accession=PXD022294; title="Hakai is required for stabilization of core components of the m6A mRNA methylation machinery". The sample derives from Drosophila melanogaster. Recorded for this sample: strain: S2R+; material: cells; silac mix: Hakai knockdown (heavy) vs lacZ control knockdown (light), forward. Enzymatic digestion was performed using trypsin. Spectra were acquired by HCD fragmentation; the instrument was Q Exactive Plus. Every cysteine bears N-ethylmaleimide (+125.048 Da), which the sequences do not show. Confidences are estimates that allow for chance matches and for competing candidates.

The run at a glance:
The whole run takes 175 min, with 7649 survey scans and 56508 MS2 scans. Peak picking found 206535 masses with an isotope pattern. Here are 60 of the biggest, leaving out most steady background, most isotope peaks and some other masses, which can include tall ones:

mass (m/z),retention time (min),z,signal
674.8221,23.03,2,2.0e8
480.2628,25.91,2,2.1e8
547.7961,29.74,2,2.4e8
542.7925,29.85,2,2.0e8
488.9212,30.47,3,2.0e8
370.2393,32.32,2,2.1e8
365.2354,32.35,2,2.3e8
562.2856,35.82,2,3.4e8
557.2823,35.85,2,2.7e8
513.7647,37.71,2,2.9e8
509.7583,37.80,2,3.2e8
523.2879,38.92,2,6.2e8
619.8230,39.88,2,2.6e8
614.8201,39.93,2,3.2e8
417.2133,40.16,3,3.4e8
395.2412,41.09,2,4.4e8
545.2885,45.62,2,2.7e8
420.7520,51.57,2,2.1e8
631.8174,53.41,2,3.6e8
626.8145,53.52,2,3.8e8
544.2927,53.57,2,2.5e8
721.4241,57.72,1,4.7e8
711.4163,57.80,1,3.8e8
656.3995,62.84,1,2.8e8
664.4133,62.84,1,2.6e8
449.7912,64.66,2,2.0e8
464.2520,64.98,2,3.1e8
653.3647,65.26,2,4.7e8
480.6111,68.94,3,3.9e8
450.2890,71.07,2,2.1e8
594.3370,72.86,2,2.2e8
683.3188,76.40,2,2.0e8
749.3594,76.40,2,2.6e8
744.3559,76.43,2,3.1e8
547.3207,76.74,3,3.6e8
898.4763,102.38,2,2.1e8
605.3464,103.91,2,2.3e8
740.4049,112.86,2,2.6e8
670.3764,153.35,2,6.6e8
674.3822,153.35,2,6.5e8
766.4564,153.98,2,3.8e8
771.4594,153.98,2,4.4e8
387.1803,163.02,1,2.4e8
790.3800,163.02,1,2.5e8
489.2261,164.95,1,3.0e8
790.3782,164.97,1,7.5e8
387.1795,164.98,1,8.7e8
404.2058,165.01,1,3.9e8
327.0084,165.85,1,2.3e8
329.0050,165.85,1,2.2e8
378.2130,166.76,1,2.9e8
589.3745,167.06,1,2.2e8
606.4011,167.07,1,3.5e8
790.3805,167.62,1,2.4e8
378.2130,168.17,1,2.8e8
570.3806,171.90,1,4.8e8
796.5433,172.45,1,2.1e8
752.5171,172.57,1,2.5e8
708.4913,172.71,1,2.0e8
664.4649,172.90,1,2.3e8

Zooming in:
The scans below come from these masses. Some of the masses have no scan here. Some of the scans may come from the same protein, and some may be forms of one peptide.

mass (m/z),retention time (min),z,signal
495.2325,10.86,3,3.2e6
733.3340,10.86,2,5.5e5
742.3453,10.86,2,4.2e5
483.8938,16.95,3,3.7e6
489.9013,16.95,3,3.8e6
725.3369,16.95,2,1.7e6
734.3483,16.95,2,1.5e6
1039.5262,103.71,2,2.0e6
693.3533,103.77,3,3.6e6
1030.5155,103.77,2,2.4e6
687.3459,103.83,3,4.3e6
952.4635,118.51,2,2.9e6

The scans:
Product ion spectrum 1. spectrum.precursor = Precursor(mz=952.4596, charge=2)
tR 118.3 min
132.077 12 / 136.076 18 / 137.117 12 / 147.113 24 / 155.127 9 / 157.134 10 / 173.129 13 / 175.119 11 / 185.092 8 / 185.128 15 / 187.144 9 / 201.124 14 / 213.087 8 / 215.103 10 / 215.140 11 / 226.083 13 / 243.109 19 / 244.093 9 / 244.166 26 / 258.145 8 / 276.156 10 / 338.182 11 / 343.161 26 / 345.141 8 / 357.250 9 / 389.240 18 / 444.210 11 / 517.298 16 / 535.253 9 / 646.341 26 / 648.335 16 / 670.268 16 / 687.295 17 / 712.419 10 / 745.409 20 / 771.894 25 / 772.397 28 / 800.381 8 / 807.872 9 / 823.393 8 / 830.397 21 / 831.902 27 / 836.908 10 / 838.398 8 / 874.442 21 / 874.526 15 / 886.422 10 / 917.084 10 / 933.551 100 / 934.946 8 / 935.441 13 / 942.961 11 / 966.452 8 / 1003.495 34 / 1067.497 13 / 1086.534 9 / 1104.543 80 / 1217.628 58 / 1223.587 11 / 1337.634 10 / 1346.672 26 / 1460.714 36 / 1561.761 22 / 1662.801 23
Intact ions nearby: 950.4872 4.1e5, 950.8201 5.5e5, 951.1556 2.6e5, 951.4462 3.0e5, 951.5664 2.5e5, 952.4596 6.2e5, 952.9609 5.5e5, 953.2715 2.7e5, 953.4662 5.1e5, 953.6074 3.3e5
Putative peptide: VDQTNELTEEVEQLEK (secure)
Protein: Transcription factor kayak, isoforms A/B/F (kay, P21525)
Assignments: {"147.113": "y1", "187.144": "int LT-CO", "215.103": "b2", "215.140": "int LT", "244.093": "int DQ", "258.145": "y2-H2O", "276.156": "y2", "343.161": "b3", "345.141": "int DQT", "389.240": "y3", "444.210": "b4", "517.298": "y4", "646.341": "y5", "670.268": "b6-NH3", "687.295": "b6", "745.409": "y6", "800.381": "b7", "836.908": "y14-NH3++", "1003.495": "y8", "1086.534": "y9-H2O", "1104.543": "y9", "1217.628": "y10", "1346.672": "y11", "1460.714": "y12", "1561.761": "y13"}

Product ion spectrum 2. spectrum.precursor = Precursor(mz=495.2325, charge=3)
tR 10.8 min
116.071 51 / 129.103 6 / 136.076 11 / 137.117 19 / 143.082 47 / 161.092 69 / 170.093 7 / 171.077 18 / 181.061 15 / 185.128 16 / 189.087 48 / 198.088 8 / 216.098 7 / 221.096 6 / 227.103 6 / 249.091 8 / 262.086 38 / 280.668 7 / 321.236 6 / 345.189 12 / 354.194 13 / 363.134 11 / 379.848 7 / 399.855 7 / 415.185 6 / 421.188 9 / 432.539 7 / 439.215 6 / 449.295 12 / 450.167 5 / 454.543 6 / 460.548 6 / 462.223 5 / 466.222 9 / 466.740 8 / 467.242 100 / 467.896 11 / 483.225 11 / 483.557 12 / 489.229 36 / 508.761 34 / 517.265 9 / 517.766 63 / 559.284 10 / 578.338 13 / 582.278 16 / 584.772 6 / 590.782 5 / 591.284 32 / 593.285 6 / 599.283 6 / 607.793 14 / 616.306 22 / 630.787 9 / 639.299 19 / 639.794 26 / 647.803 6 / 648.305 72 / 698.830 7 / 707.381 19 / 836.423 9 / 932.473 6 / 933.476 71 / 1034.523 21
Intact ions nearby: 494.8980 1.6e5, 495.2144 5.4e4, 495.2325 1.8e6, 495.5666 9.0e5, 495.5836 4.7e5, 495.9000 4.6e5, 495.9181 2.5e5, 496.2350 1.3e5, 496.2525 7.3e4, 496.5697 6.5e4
Putative peptide: STNM(ox)TPEEEQK(+8)R(+10) (secure)
Protein: Transcription factor kayak, isoforms A/B/F (kay, P21525)
Assignments: {"161.092": "a2", "171.077": "b2-H2O", "185.128": "y1", "189.087": "b2", "198.088": "int TN-H2O", "216.098": "int TN", "221.096": "int M(ox)T-CO", "227.103": "int PE", "249.091": "int M(ox)T", "262.086": "int NM(ox)", "280.668": "y4-H2O++", "321.236": "y2", "345.189": "y5-H2O++", "354.194": "y5++", "363.134": "int TNM(ox)", "432.539": "y10+++", "449.295": "y3", "450.167": "b4", "466.222": "y11+++", "467.242": "y7++", "489.229": "prec-H2O+++", "508.761": "y8-H2O++", "517.766": "y8++", "559.284": "y9-CH4SO++", "578.338": "y4", "582.278": "y9-H2O++", "591.284": "y9++", "616.306": "y10-CH4SO++", "639.299": "y10-H2O++", "639.794": "y10-NH3++", "648.305": "y10++", "698.830": "y11++", "707.381": "y5", "836.423": "y6", "933.476": "y7", "1034.523": "y8"}

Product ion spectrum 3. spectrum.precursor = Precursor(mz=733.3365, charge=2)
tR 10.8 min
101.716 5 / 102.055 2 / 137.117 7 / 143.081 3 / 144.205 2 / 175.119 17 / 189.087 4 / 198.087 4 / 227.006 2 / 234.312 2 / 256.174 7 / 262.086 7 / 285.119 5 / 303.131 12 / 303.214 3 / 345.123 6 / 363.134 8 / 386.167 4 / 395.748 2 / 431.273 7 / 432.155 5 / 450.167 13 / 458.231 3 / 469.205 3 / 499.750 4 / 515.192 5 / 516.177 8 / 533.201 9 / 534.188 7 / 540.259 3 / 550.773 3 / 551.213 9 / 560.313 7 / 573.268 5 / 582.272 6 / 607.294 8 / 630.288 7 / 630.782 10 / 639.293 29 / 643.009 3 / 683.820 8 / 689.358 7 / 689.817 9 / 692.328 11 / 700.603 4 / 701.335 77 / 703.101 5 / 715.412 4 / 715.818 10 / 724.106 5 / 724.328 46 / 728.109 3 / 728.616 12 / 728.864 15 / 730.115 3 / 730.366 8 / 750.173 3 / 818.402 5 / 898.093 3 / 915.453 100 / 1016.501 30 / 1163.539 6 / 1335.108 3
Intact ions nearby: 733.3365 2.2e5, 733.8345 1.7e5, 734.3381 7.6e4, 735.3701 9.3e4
Compared with scan 2, this peptide measures about 18.02 Da lighter. Shared peaks include that scan's b2 and b4. Shifted by that mass: that scan's y2 to 303.214, y3 to 431.273, y4 to 560.313, y5 to 689.358, y6 to 818.402.
Putative peptide: STNM(ox)TPEEEQKR (secure)
Protein: Transcription factor kayak, isoforms A/B/F (kay, P21525)
Assignments: {"102.055": "E immonium", "175.119": "y1", "189.087": "b2", "262.086": "int NM(ox)", "285.119": "b3-H2O", "303.131": "b3", "303.214": "y2", "345.123": "int TNM(ox)-H2O", "363.134": "int TNM(ox)", "386.167": "b4-CH4SO", "431.273": "y3", "432.155": "b4-H2O", "450.167": "b4", "458.231": "y7++", "499.750": "y8-H2O++", "533.201": "b5-H2O", "534.188": "b5-NH3", "551.213": "b5", "560.313": "y4", "573.268": "y9-H2O++", "582.272": "y9++", "607.294": "y10-CH4SO++", "630.288": "y10-H2O++", "630.782": "y10-NH3++", "639.293": "y10++", "689.358": "y5", "689.817": "y11++", "701.335": "prec-CH4SO++", "724.328": "prec-H2O++", "818.402": "y6", "915.453": "y7", "1016.501": "y8", "1163.539": "y9"}

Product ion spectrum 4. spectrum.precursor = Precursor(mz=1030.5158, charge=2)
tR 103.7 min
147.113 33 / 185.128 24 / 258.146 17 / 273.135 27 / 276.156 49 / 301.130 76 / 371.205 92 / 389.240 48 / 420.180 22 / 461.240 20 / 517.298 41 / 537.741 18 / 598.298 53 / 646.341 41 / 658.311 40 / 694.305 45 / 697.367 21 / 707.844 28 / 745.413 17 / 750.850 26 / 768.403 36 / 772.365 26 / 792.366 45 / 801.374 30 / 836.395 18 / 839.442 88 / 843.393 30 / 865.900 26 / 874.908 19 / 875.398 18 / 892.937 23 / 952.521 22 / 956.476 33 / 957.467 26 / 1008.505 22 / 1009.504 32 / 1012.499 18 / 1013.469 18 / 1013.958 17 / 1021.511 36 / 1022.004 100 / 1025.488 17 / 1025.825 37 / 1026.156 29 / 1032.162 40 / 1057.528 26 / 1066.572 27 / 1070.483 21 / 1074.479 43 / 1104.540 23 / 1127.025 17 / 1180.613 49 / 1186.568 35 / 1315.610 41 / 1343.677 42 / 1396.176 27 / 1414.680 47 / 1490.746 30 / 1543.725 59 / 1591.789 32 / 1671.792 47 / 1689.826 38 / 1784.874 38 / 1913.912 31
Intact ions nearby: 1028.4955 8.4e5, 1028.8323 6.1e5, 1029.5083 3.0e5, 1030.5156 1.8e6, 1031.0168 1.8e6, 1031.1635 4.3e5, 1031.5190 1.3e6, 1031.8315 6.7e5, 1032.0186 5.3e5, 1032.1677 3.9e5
Compared with scan 1, this peptide measures about 156.11 Da heavier. The peaks in common include that scan's y1, y2, y3, y4, y5, y6 and y9. Moved by the same mass: scan 1's b6 to 843.393 (b7 here), b7 to 956.476 (b8 here).
Putative peptide: RVDQTNELTEEVEQLEK (secure)
Protein: Transcription factor kayak, isoforms A/B/F (kay, P21525)
Assignments: {"147.113": "y1", "258.146": "y2-H2O", "276.156": "y2", "371.205": "b3", "389.240": "y3", "517.298": "y4", "646.341": "y5", "658.311": "b11++", "707.844": "b12++", "745.413": "y6", "772.365": "b13++", "836.395": "b14++", "843.393": "b7", "892.937": "b15++", "956.476": "b8", "957.467": "b16++", "1021.511": "prec-H2O++", "1022.004": "prec-NH3++", "1057.528": "b9", "1104.540": "y9", "1186.568": "b10", "1315.610": "b11", "1414.680": "b12", "1543.725": "b13", "1671.792": "b14", "1689.826": "y14", "1784.874": "b15", "1913.912": "b16"}

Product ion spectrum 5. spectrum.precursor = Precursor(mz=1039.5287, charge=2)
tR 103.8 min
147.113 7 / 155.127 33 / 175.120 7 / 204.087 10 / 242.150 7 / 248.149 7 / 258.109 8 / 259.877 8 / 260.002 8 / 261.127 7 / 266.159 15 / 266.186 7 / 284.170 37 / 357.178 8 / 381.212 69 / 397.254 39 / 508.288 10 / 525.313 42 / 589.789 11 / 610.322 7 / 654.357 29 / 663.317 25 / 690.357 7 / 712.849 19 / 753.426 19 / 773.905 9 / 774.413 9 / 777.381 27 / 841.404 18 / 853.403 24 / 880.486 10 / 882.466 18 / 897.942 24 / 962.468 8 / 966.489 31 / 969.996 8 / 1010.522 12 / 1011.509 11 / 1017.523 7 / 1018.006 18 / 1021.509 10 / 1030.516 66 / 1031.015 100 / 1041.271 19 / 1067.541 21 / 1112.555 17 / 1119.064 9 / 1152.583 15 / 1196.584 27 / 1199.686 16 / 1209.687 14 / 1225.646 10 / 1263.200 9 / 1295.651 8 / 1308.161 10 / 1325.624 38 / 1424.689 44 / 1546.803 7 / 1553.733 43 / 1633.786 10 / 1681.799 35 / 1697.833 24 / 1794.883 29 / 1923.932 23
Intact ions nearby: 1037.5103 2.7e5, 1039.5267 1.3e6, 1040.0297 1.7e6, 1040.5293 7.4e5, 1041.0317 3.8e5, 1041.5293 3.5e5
Putative peptide: R(+10)VDQTNELTEEVEQLEK(+8) (secure)
Protein: Transcription factor kayak, isoforms A/B/F (kay, P21525)
Assignments: {"155.127": "y1", "242.150": "int QL", "258.109": "int EQ", "266.159": "y2-H2O", "266.186": "b2", "284.170": "y2", "357.178": "int NEL", "381.212": "b3", "397.254": "y3", "508.288": "y4-NH3", "525.313": "y4", "589.789": "b10-H2O++", "610.322": "b5", "654.357": "y5", "663.317": "b11++", "712.849": "b12++", "753.426": "y6", "777.381": "b13++", "841.404": "b14++", "853.403": "b7", "882.466": "y7", "897.942": "b15++", "962.468": "b16++", "966.489": "b8", "1011.509": "y8", "1030.516": "prec-H2O++", "1031.015": "prec-NH3++", "1067.541": "b9", "1112.555": "y9", "1196.584": "b10", "1225.646": "y10", "1325.624": "b11", "1424.689": "b12", "1553.733": "b13", "1681.799": "b14", "1697.833": "y14", "1794.883": "b15", "1923.932": "b16"}

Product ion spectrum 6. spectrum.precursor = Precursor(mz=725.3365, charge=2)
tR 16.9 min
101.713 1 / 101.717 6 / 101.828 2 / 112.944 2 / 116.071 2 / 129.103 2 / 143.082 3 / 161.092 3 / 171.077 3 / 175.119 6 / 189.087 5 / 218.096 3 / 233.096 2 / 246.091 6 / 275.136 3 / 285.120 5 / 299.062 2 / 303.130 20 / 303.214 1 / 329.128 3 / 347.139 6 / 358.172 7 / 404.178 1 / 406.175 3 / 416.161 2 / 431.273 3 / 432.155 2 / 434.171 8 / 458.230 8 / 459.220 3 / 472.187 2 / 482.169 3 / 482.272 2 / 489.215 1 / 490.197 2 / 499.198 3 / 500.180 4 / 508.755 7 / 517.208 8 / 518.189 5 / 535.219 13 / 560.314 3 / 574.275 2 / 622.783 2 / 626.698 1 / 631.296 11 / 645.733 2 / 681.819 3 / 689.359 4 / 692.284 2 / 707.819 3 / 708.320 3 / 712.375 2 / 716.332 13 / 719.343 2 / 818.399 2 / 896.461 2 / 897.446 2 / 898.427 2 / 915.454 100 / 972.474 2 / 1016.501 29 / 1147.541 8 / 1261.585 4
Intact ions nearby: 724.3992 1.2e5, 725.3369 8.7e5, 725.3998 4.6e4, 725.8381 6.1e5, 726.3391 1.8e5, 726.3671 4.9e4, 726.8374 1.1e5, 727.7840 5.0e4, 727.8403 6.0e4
Compared with scan 3, the neutral mass is about 16.00 Da lighter. Shared peaks include that scan's y2, y3, y4, y5, y6, y7, y7++ and y8. Moved by the same mass, divided by the ion's charge: that scan's b4 to 434.171, b5 to 535.219, y9 to 1147.541, y9++ to 574.275, y10++ to 631.296.
Putative peptide: STNMTPEEEQKR (secure)
Protein: Transcription factor kayak, isoforms A/B/F (kay, P21525)
Assignments: {"161.092": "a2", "171.077": "b2-H2O", "175.119": "y1", "189.087": "b2", "218.096": "int NM-CO", "233.096": "int MT", "246.091": "int NM", "275.136": "a3", "285.120": "b3-H2O", "303.130": "b3", "303.214": "y2", "329.128": "int TNM-H2O", "347.139": "int TNM", "406.175": "a4", "416.161": "b4-H2O", "431.273": "y3", "434.171": "b4", "458.230": "y7++", "508.755": "y8++", "517.208": "b5-H2O", "518.189": "b5-NH3", "535.219": "b5", "560.314": "y4", "574.275": "y9++", "622.783": "y10-NH3++", "631.296": "y10++", "681.819": "y11++", "689.359": "y5", "716.332": "prec-H2O++", "818.399": "y6", "897.446": "y7-H2O", "898.427": "y7-NH3", "915.454": "y7", "1016.501": "y8", "1147.541": "y9", "1261.585": "y10"}

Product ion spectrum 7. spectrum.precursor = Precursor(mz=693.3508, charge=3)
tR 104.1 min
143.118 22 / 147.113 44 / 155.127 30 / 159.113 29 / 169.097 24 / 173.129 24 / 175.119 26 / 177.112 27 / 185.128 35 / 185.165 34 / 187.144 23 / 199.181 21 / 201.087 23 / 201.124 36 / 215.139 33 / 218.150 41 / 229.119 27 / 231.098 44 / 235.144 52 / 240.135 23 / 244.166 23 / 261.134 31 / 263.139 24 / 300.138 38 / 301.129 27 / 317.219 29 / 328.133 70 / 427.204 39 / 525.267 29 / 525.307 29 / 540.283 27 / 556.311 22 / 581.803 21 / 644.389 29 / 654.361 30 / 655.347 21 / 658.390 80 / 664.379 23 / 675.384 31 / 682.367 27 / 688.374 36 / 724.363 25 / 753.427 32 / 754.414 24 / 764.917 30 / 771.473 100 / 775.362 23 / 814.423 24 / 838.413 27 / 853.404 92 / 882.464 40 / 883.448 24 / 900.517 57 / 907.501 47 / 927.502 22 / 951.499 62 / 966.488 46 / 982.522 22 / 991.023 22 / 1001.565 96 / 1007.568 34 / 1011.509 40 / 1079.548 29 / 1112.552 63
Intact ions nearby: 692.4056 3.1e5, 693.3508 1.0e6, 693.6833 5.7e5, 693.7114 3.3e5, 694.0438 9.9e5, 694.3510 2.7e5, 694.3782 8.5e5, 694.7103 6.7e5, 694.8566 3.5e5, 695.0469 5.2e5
The same neutral mass as scan 5, at another charge and at about the same time. Shared peaks include that scan's b8, y1, y4, y5, y6, y7, y8 and y9.
Putative peptide: R(+10)VDQTNELTEEVEQLEK(+8) (secure)
Protein: Transcription factor kayak, isoforms A/B/F (kay, P21525)
Assignments: {"155.127": "y1", "427.204": "b7++", "525.267": "b9-H2O++", "525.307": "y4", "654.361": "y5", "724.363": "b6", "753.427": "y6", "853.404": "b7", "882.464": "y7", "966.488": "b8", "1011.509": "y8", "1112.552": "y9"}

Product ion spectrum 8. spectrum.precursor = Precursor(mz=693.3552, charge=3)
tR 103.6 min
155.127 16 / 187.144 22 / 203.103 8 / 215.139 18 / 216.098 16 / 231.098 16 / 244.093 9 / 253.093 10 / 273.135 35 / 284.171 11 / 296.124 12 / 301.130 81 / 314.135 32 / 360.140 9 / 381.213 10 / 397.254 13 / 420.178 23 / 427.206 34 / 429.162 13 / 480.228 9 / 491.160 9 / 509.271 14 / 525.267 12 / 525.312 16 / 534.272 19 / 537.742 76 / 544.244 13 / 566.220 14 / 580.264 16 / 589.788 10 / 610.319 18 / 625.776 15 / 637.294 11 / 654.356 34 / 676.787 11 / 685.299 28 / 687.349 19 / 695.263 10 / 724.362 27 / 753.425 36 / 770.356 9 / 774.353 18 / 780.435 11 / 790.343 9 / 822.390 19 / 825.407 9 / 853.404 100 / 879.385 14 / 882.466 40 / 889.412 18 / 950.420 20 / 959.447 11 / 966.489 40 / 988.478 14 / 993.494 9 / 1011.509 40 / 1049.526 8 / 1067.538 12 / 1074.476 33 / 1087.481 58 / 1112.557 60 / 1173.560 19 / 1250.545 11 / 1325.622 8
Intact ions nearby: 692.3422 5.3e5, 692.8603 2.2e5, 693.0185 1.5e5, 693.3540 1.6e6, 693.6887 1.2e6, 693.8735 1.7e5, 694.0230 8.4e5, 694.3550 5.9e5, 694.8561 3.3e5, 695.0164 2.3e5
Same neutral mass as scan 5, at another charge and at about the same time. Recurring here: that scan's y2, y3, y4, y5, y6, y7, y8 and y9.
Putative peptide: R(+10)VDQTNELTEEVEQLEK(+8) (secure)
Protein: Transcription factor kayak, isoforms A/B/F (kay, P21525)
Assignments: {"155.127": "y1", "187.144": "int LT-CO", "203.103": "int TE-CO", "215.139": "int LT", "216.098": "int TN", "231.098": "int TE", "244.093": "int DQ", "284.171": "y2", "360.140": "int TEE", "381.213": "b3", "397.254": "y3", "427.206": "b7++", "509.271": "b4", "525.267": "b9-H2O++", "525.312": "y4", "534.272": "b9++", "589.788": "b10-H2O++", "610.319": "b5", "654.356": "y5", "687.349": "prec-H2O+++", "724.362": "b6", "753.425": "y6", "825.407": "a7", "853.404": "b7", "882.466": "y7", "966.489": "b8", "993.494": "y8-H2O", "1011.509": "y8", "1049.526": "b9-H2O", "1067.538": "b9", "1112.557": "y9", "1325.622": "b11"}

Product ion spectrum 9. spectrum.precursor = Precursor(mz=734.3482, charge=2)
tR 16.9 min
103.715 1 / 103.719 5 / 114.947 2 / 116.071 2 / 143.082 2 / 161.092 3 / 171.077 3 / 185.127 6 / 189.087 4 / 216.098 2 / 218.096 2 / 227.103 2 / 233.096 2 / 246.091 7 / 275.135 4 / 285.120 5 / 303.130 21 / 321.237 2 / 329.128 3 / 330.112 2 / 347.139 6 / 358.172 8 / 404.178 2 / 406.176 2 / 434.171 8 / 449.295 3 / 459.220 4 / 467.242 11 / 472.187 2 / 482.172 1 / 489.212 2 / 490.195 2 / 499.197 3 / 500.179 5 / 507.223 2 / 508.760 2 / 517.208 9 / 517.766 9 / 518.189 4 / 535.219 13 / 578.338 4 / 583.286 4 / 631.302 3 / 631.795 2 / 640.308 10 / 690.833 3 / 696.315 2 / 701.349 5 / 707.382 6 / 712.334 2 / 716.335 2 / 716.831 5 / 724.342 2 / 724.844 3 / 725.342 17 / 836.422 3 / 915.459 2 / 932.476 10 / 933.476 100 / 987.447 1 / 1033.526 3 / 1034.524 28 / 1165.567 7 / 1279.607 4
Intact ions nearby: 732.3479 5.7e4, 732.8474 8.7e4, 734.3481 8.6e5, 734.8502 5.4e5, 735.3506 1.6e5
Relative to scan 2, this peptide measures about 15.99 Da lighter. Recurring here: that scan's y3, y4, y5, y6, y7, y7++, y8 and y8++. Shifted by that mass, divided by the ion's charge: that scan's b4 to 434.171, y9++ to 583.286, y10++ to 640.308, y11++ to 690.833.
Putative peptide: STNMTPEEEQK(+8)R(+10) (secure)
Protein: Transcription factor kayak, isoforms A/B/F (kay, P21525)
Assignments: {"161.092": "a2", "171.077": "b2-H2O", "185.127": "y1", "189.087": "b2", "216.098": "int TN", "218.096": "int NM-CO", "227.103": "int PE", "233.096": "int MT", "246.091": "int NM", "275.135": "a3", "285.120": "b3-H2O", "303.130": "b3", "321.237": "y2", "329.128": "int TNM-H2O", "347.139": "int TNM", "406.176": "a4", "434.171": "b4", "449.295": "y3", "467.242": "y7++", "507.223": "a5", "508.760": "y8-H2O++", "517.208": "b5-H2O", "517.766": "y8++", "518.189": "b5-NH3", "535.219": "b5", "578.338": "y4", "583.286": "y9++", "631.302": "y10-H2O++", "631.795": "y10-NH3++", "640.308": "y10++", "690.833": "y11++", "707.382": "y5", "725.342": "prec-H2O++", "836.422": "y6", "915.459": "y7-H2O", "933.476": "y7", "1034.524": "y8", "1165.567": "y9", "1279.607": "y10"}

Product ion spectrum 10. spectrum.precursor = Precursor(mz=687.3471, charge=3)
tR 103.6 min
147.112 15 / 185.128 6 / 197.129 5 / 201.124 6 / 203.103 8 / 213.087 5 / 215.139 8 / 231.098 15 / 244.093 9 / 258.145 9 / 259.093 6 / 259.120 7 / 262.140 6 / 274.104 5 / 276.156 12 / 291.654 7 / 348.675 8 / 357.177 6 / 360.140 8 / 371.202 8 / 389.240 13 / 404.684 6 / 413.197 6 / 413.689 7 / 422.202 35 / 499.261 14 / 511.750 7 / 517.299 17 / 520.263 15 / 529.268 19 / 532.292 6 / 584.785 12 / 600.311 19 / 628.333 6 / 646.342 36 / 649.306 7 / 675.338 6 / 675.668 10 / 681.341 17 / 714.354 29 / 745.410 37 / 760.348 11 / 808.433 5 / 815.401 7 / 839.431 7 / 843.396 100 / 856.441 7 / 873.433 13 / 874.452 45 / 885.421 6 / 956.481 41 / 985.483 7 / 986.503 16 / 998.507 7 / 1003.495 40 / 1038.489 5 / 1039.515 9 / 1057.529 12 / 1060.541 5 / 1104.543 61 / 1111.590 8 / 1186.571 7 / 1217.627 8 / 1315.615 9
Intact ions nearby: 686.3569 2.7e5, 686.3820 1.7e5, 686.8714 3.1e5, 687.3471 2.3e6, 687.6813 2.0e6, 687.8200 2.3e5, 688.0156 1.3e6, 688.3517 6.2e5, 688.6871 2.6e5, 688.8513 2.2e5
Same neutral mass as scan 4, at another charge and at about the same time. Shared peaks include that scan's b11, y1, y2, y3, y4, y5, y6 and y9.
Putative peptide: RVDQTNELTEEVEQLEK (secure)
Protein: Transcription factor kayak, isoforms A/B/F (kay, P21525)
Assignments: {"147.112": "y1", "197.129": "int LT-H2O", "203.103": "int TE-CO", "213.087": "int TE-H2O", "215.139": "int LT", "231.098": "int TE", "244.093": "int DQ", "258.145": "y2-H2O", "259.093": "int EE", "276.156": "y2", "291.654": "b5-H2O++", "348.675": "b6-H2O++", "357.177": "int NEL", "360.140": "int TEE", "371.202": "b3", "389.240": "y3", "413.197": "b7-H2O++", "413.689": "b7-NH3++", "422.202": "b7++", "499.261": "b4", "517.299": "y4", "520.263": "b9-H2O++", "529.268": "b9++", "584.785": "b10-H2O++", "600.311": "b5", "628.333": "y5-H2O", "646.342": "y5", "649.306": "b11-H2O++", "681.341": "prec-H2O+++", "714.354": "b6", "745.410": "y6", "815.401": "a7", "843.396": "b7", "856.441": "y7-H2O", "874.452": "y7", "956.481": "b8", "985.483": "y8-H2O", "1003.495": "y8", "1039.515": "b9-H2O", "1057.529": "b9", "1104.543": "y9", "1186.571": "b10", "1217.627": "y10", "1315.615": "b11"}

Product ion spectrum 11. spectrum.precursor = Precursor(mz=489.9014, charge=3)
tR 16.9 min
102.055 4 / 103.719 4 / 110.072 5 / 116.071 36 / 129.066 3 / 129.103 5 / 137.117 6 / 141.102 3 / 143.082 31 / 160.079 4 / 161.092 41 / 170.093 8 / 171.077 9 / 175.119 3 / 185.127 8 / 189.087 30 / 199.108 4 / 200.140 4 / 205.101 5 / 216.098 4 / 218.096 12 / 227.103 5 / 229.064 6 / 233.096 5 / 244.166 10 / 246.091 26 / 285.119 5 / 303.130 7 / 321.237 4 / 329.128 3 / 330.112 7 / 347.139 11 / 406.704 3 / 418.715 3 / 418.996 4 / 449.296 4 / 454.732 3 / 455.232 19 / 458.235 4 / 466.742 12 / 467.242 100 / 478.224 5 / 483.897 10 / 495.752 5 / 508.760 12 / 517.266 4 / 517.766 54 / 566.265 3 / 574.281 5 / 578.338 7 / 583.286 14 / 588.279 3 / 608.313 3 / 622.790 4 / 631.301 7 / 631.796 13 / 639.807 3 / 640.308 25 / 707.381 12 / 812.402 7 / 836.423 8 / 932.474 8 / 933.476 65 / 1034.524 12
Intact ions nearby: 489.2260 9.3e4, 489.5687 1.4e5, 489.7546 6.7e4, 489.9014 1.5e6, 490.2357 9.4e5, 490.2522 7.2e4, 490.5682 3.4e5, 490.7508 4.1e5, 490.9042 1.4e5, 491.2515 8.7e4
The same neutral mass as scan 9, in a different charge state and at about the same time. The peaks in common include that scan's y5, y6, y7, y7++, y8, y8++, y9++ and y10++.
Putative peptide: STNMTPEEEQK(+8)R(+10) (secure)
Protein: Transcription factor kayak, isoforms A/B/F (kay, P21525)
Assignments: {"102.055": "E immonium", "161.092": "a2", "171.077": "b2-H2O", "185.127": "y1", "189.087": "b2", "199.108": "int TP", "205.101": "int MT-CO", "216.098": "int TN", "218.096": "int NM-CO", "227.103": "int PE", "233.096": "int MT", "246.091": "int NM", "285.119": "b3-H2O", "303.130": "b3", "321.237": "y2", "329.128": "int TNM-H2O", "347.139": "int TNM", "418.715": "y6++", "449.296": "y3", "458.235": "y7-H2O++", "467.242": "y7++", "483.897": "prec-H2O+++", "508.760": "y8-H2O++", "517.766": "y8++", "574.281": "y9-H2O++", "578.338": "y4", "583.286": "y9++", "631.301": "y10-H2O++", "631.796": "y10-NH3++", "640.308": "y10++", "707.381": "y5", "836.423": "y6", "933.476": "y7", "1034.524": "y8"}

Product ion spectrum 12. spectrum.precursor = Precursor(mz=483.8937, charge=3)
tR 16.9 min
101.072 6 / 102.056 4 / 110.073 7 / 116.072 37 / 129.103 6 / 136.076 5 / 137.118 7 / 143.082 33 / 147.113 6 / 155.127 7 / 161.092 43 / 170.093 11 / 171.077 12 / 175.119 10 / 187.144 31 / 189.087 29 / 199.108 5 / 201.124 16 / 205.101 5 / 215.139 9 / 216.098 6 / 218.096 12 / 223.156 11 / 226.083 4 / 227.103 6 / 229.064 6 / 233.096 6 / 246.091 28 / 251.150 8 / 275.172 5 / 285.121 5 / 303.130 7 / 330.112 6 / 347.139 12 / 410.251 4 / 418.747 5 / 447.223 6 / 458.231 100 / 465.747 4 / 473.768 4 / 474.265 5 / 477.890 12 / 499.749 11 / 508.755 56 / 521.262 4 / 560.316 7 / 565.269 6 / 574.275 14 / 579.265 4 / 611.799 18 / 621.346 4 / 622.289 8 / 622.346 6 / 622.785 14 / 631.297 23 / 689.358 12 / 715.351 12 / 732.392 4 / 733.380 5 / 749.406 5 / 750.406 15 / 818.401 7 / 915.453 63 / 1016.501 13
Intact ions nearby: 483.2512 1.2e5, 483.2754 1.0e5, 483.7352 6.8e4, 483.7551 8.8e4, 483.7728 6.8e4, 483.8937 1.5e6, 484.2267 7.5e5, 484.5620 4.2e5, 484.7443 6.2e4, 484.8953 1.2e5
The same neutral mass as scan 6, in a different charge state and at about the same time. Recurring here: that scan's y5, y6, y7, y7++, y8, y8++, y9++ and y10++.
Putative peptide: STNMTPEEEQKR (secure)
Protein: Transcription factor kayak, isoforms A/B/F (kay, P21525)
Assignments: {"101.072": "Q immonium", "102.056": "E immonium", "161.092": "a2", "171.077": "b2-H2O", "175.119": "y1", "189.087": "b2", "199.108": "int TP", "205.101": "int MT-CO", "216.098": "int TN", "218.096": "int NM-CO", "227.103": "int PE", "233.096": "int MT", "246.091": "int NM", "285.121": "b3-H2O", "303.130": "b3", "347.139": "int TNM", "458.231": "y7++", "477.890": "prec-H2O+++", "499.749": "y8-H2O++", "508.755": "y8++", "560.316": "y4", "565.269": "y9-H2O++", "574.275": "y9++", "622.289": "y10-H2O++", "622.785": "y10-NH3++", "631.297": "y10++", "689.358": "y5", "818.401": "y6", "915.453": "y7", "1016.501": "y8"}

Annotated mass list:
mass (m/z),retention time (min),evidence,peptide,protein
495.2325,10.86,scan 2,STNM(ox)TPEEEQK(+8)R(+10),kay
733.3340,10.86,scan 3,STNM(ox)TPEEEQKR,kay
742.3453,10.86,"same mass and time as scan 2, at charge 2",STNM(ox)TPEEEQK(+8)R(+10),kay
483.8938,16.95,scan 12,STNMTPEEEQKR,kay
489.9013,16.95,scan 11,STNMTPEEEQK(+8)R(+10),kay
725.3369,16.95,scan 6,STNMTPEEEQKR,kay
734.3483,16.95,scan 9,STNMTPEEEQK(+8)R(+10),kay
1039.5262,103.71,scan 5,R(+10)VDQTNELTEEVEQLEK(+8),kay
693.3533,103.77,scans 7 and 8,R(+10)VDQTNELTEEVEQLEK(+8),kay
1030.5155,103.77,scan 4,RVDQTNELTEEVEQLEK,kay
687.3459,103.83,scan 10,RVDQTNELTEEVEQLEK,kay
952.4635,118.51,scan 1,VDQTNELTEEVEQLEK,kay

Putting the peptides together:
- Scans 1, 2, 3, 4, 5, 6, 7, 8, 9, 10, 11 and 12: 3 peptides of Transcription factor kayak, isoforms A/B/F (kay, P21525). These scans cover residues 410-421 and 439-455 of its 755 residues.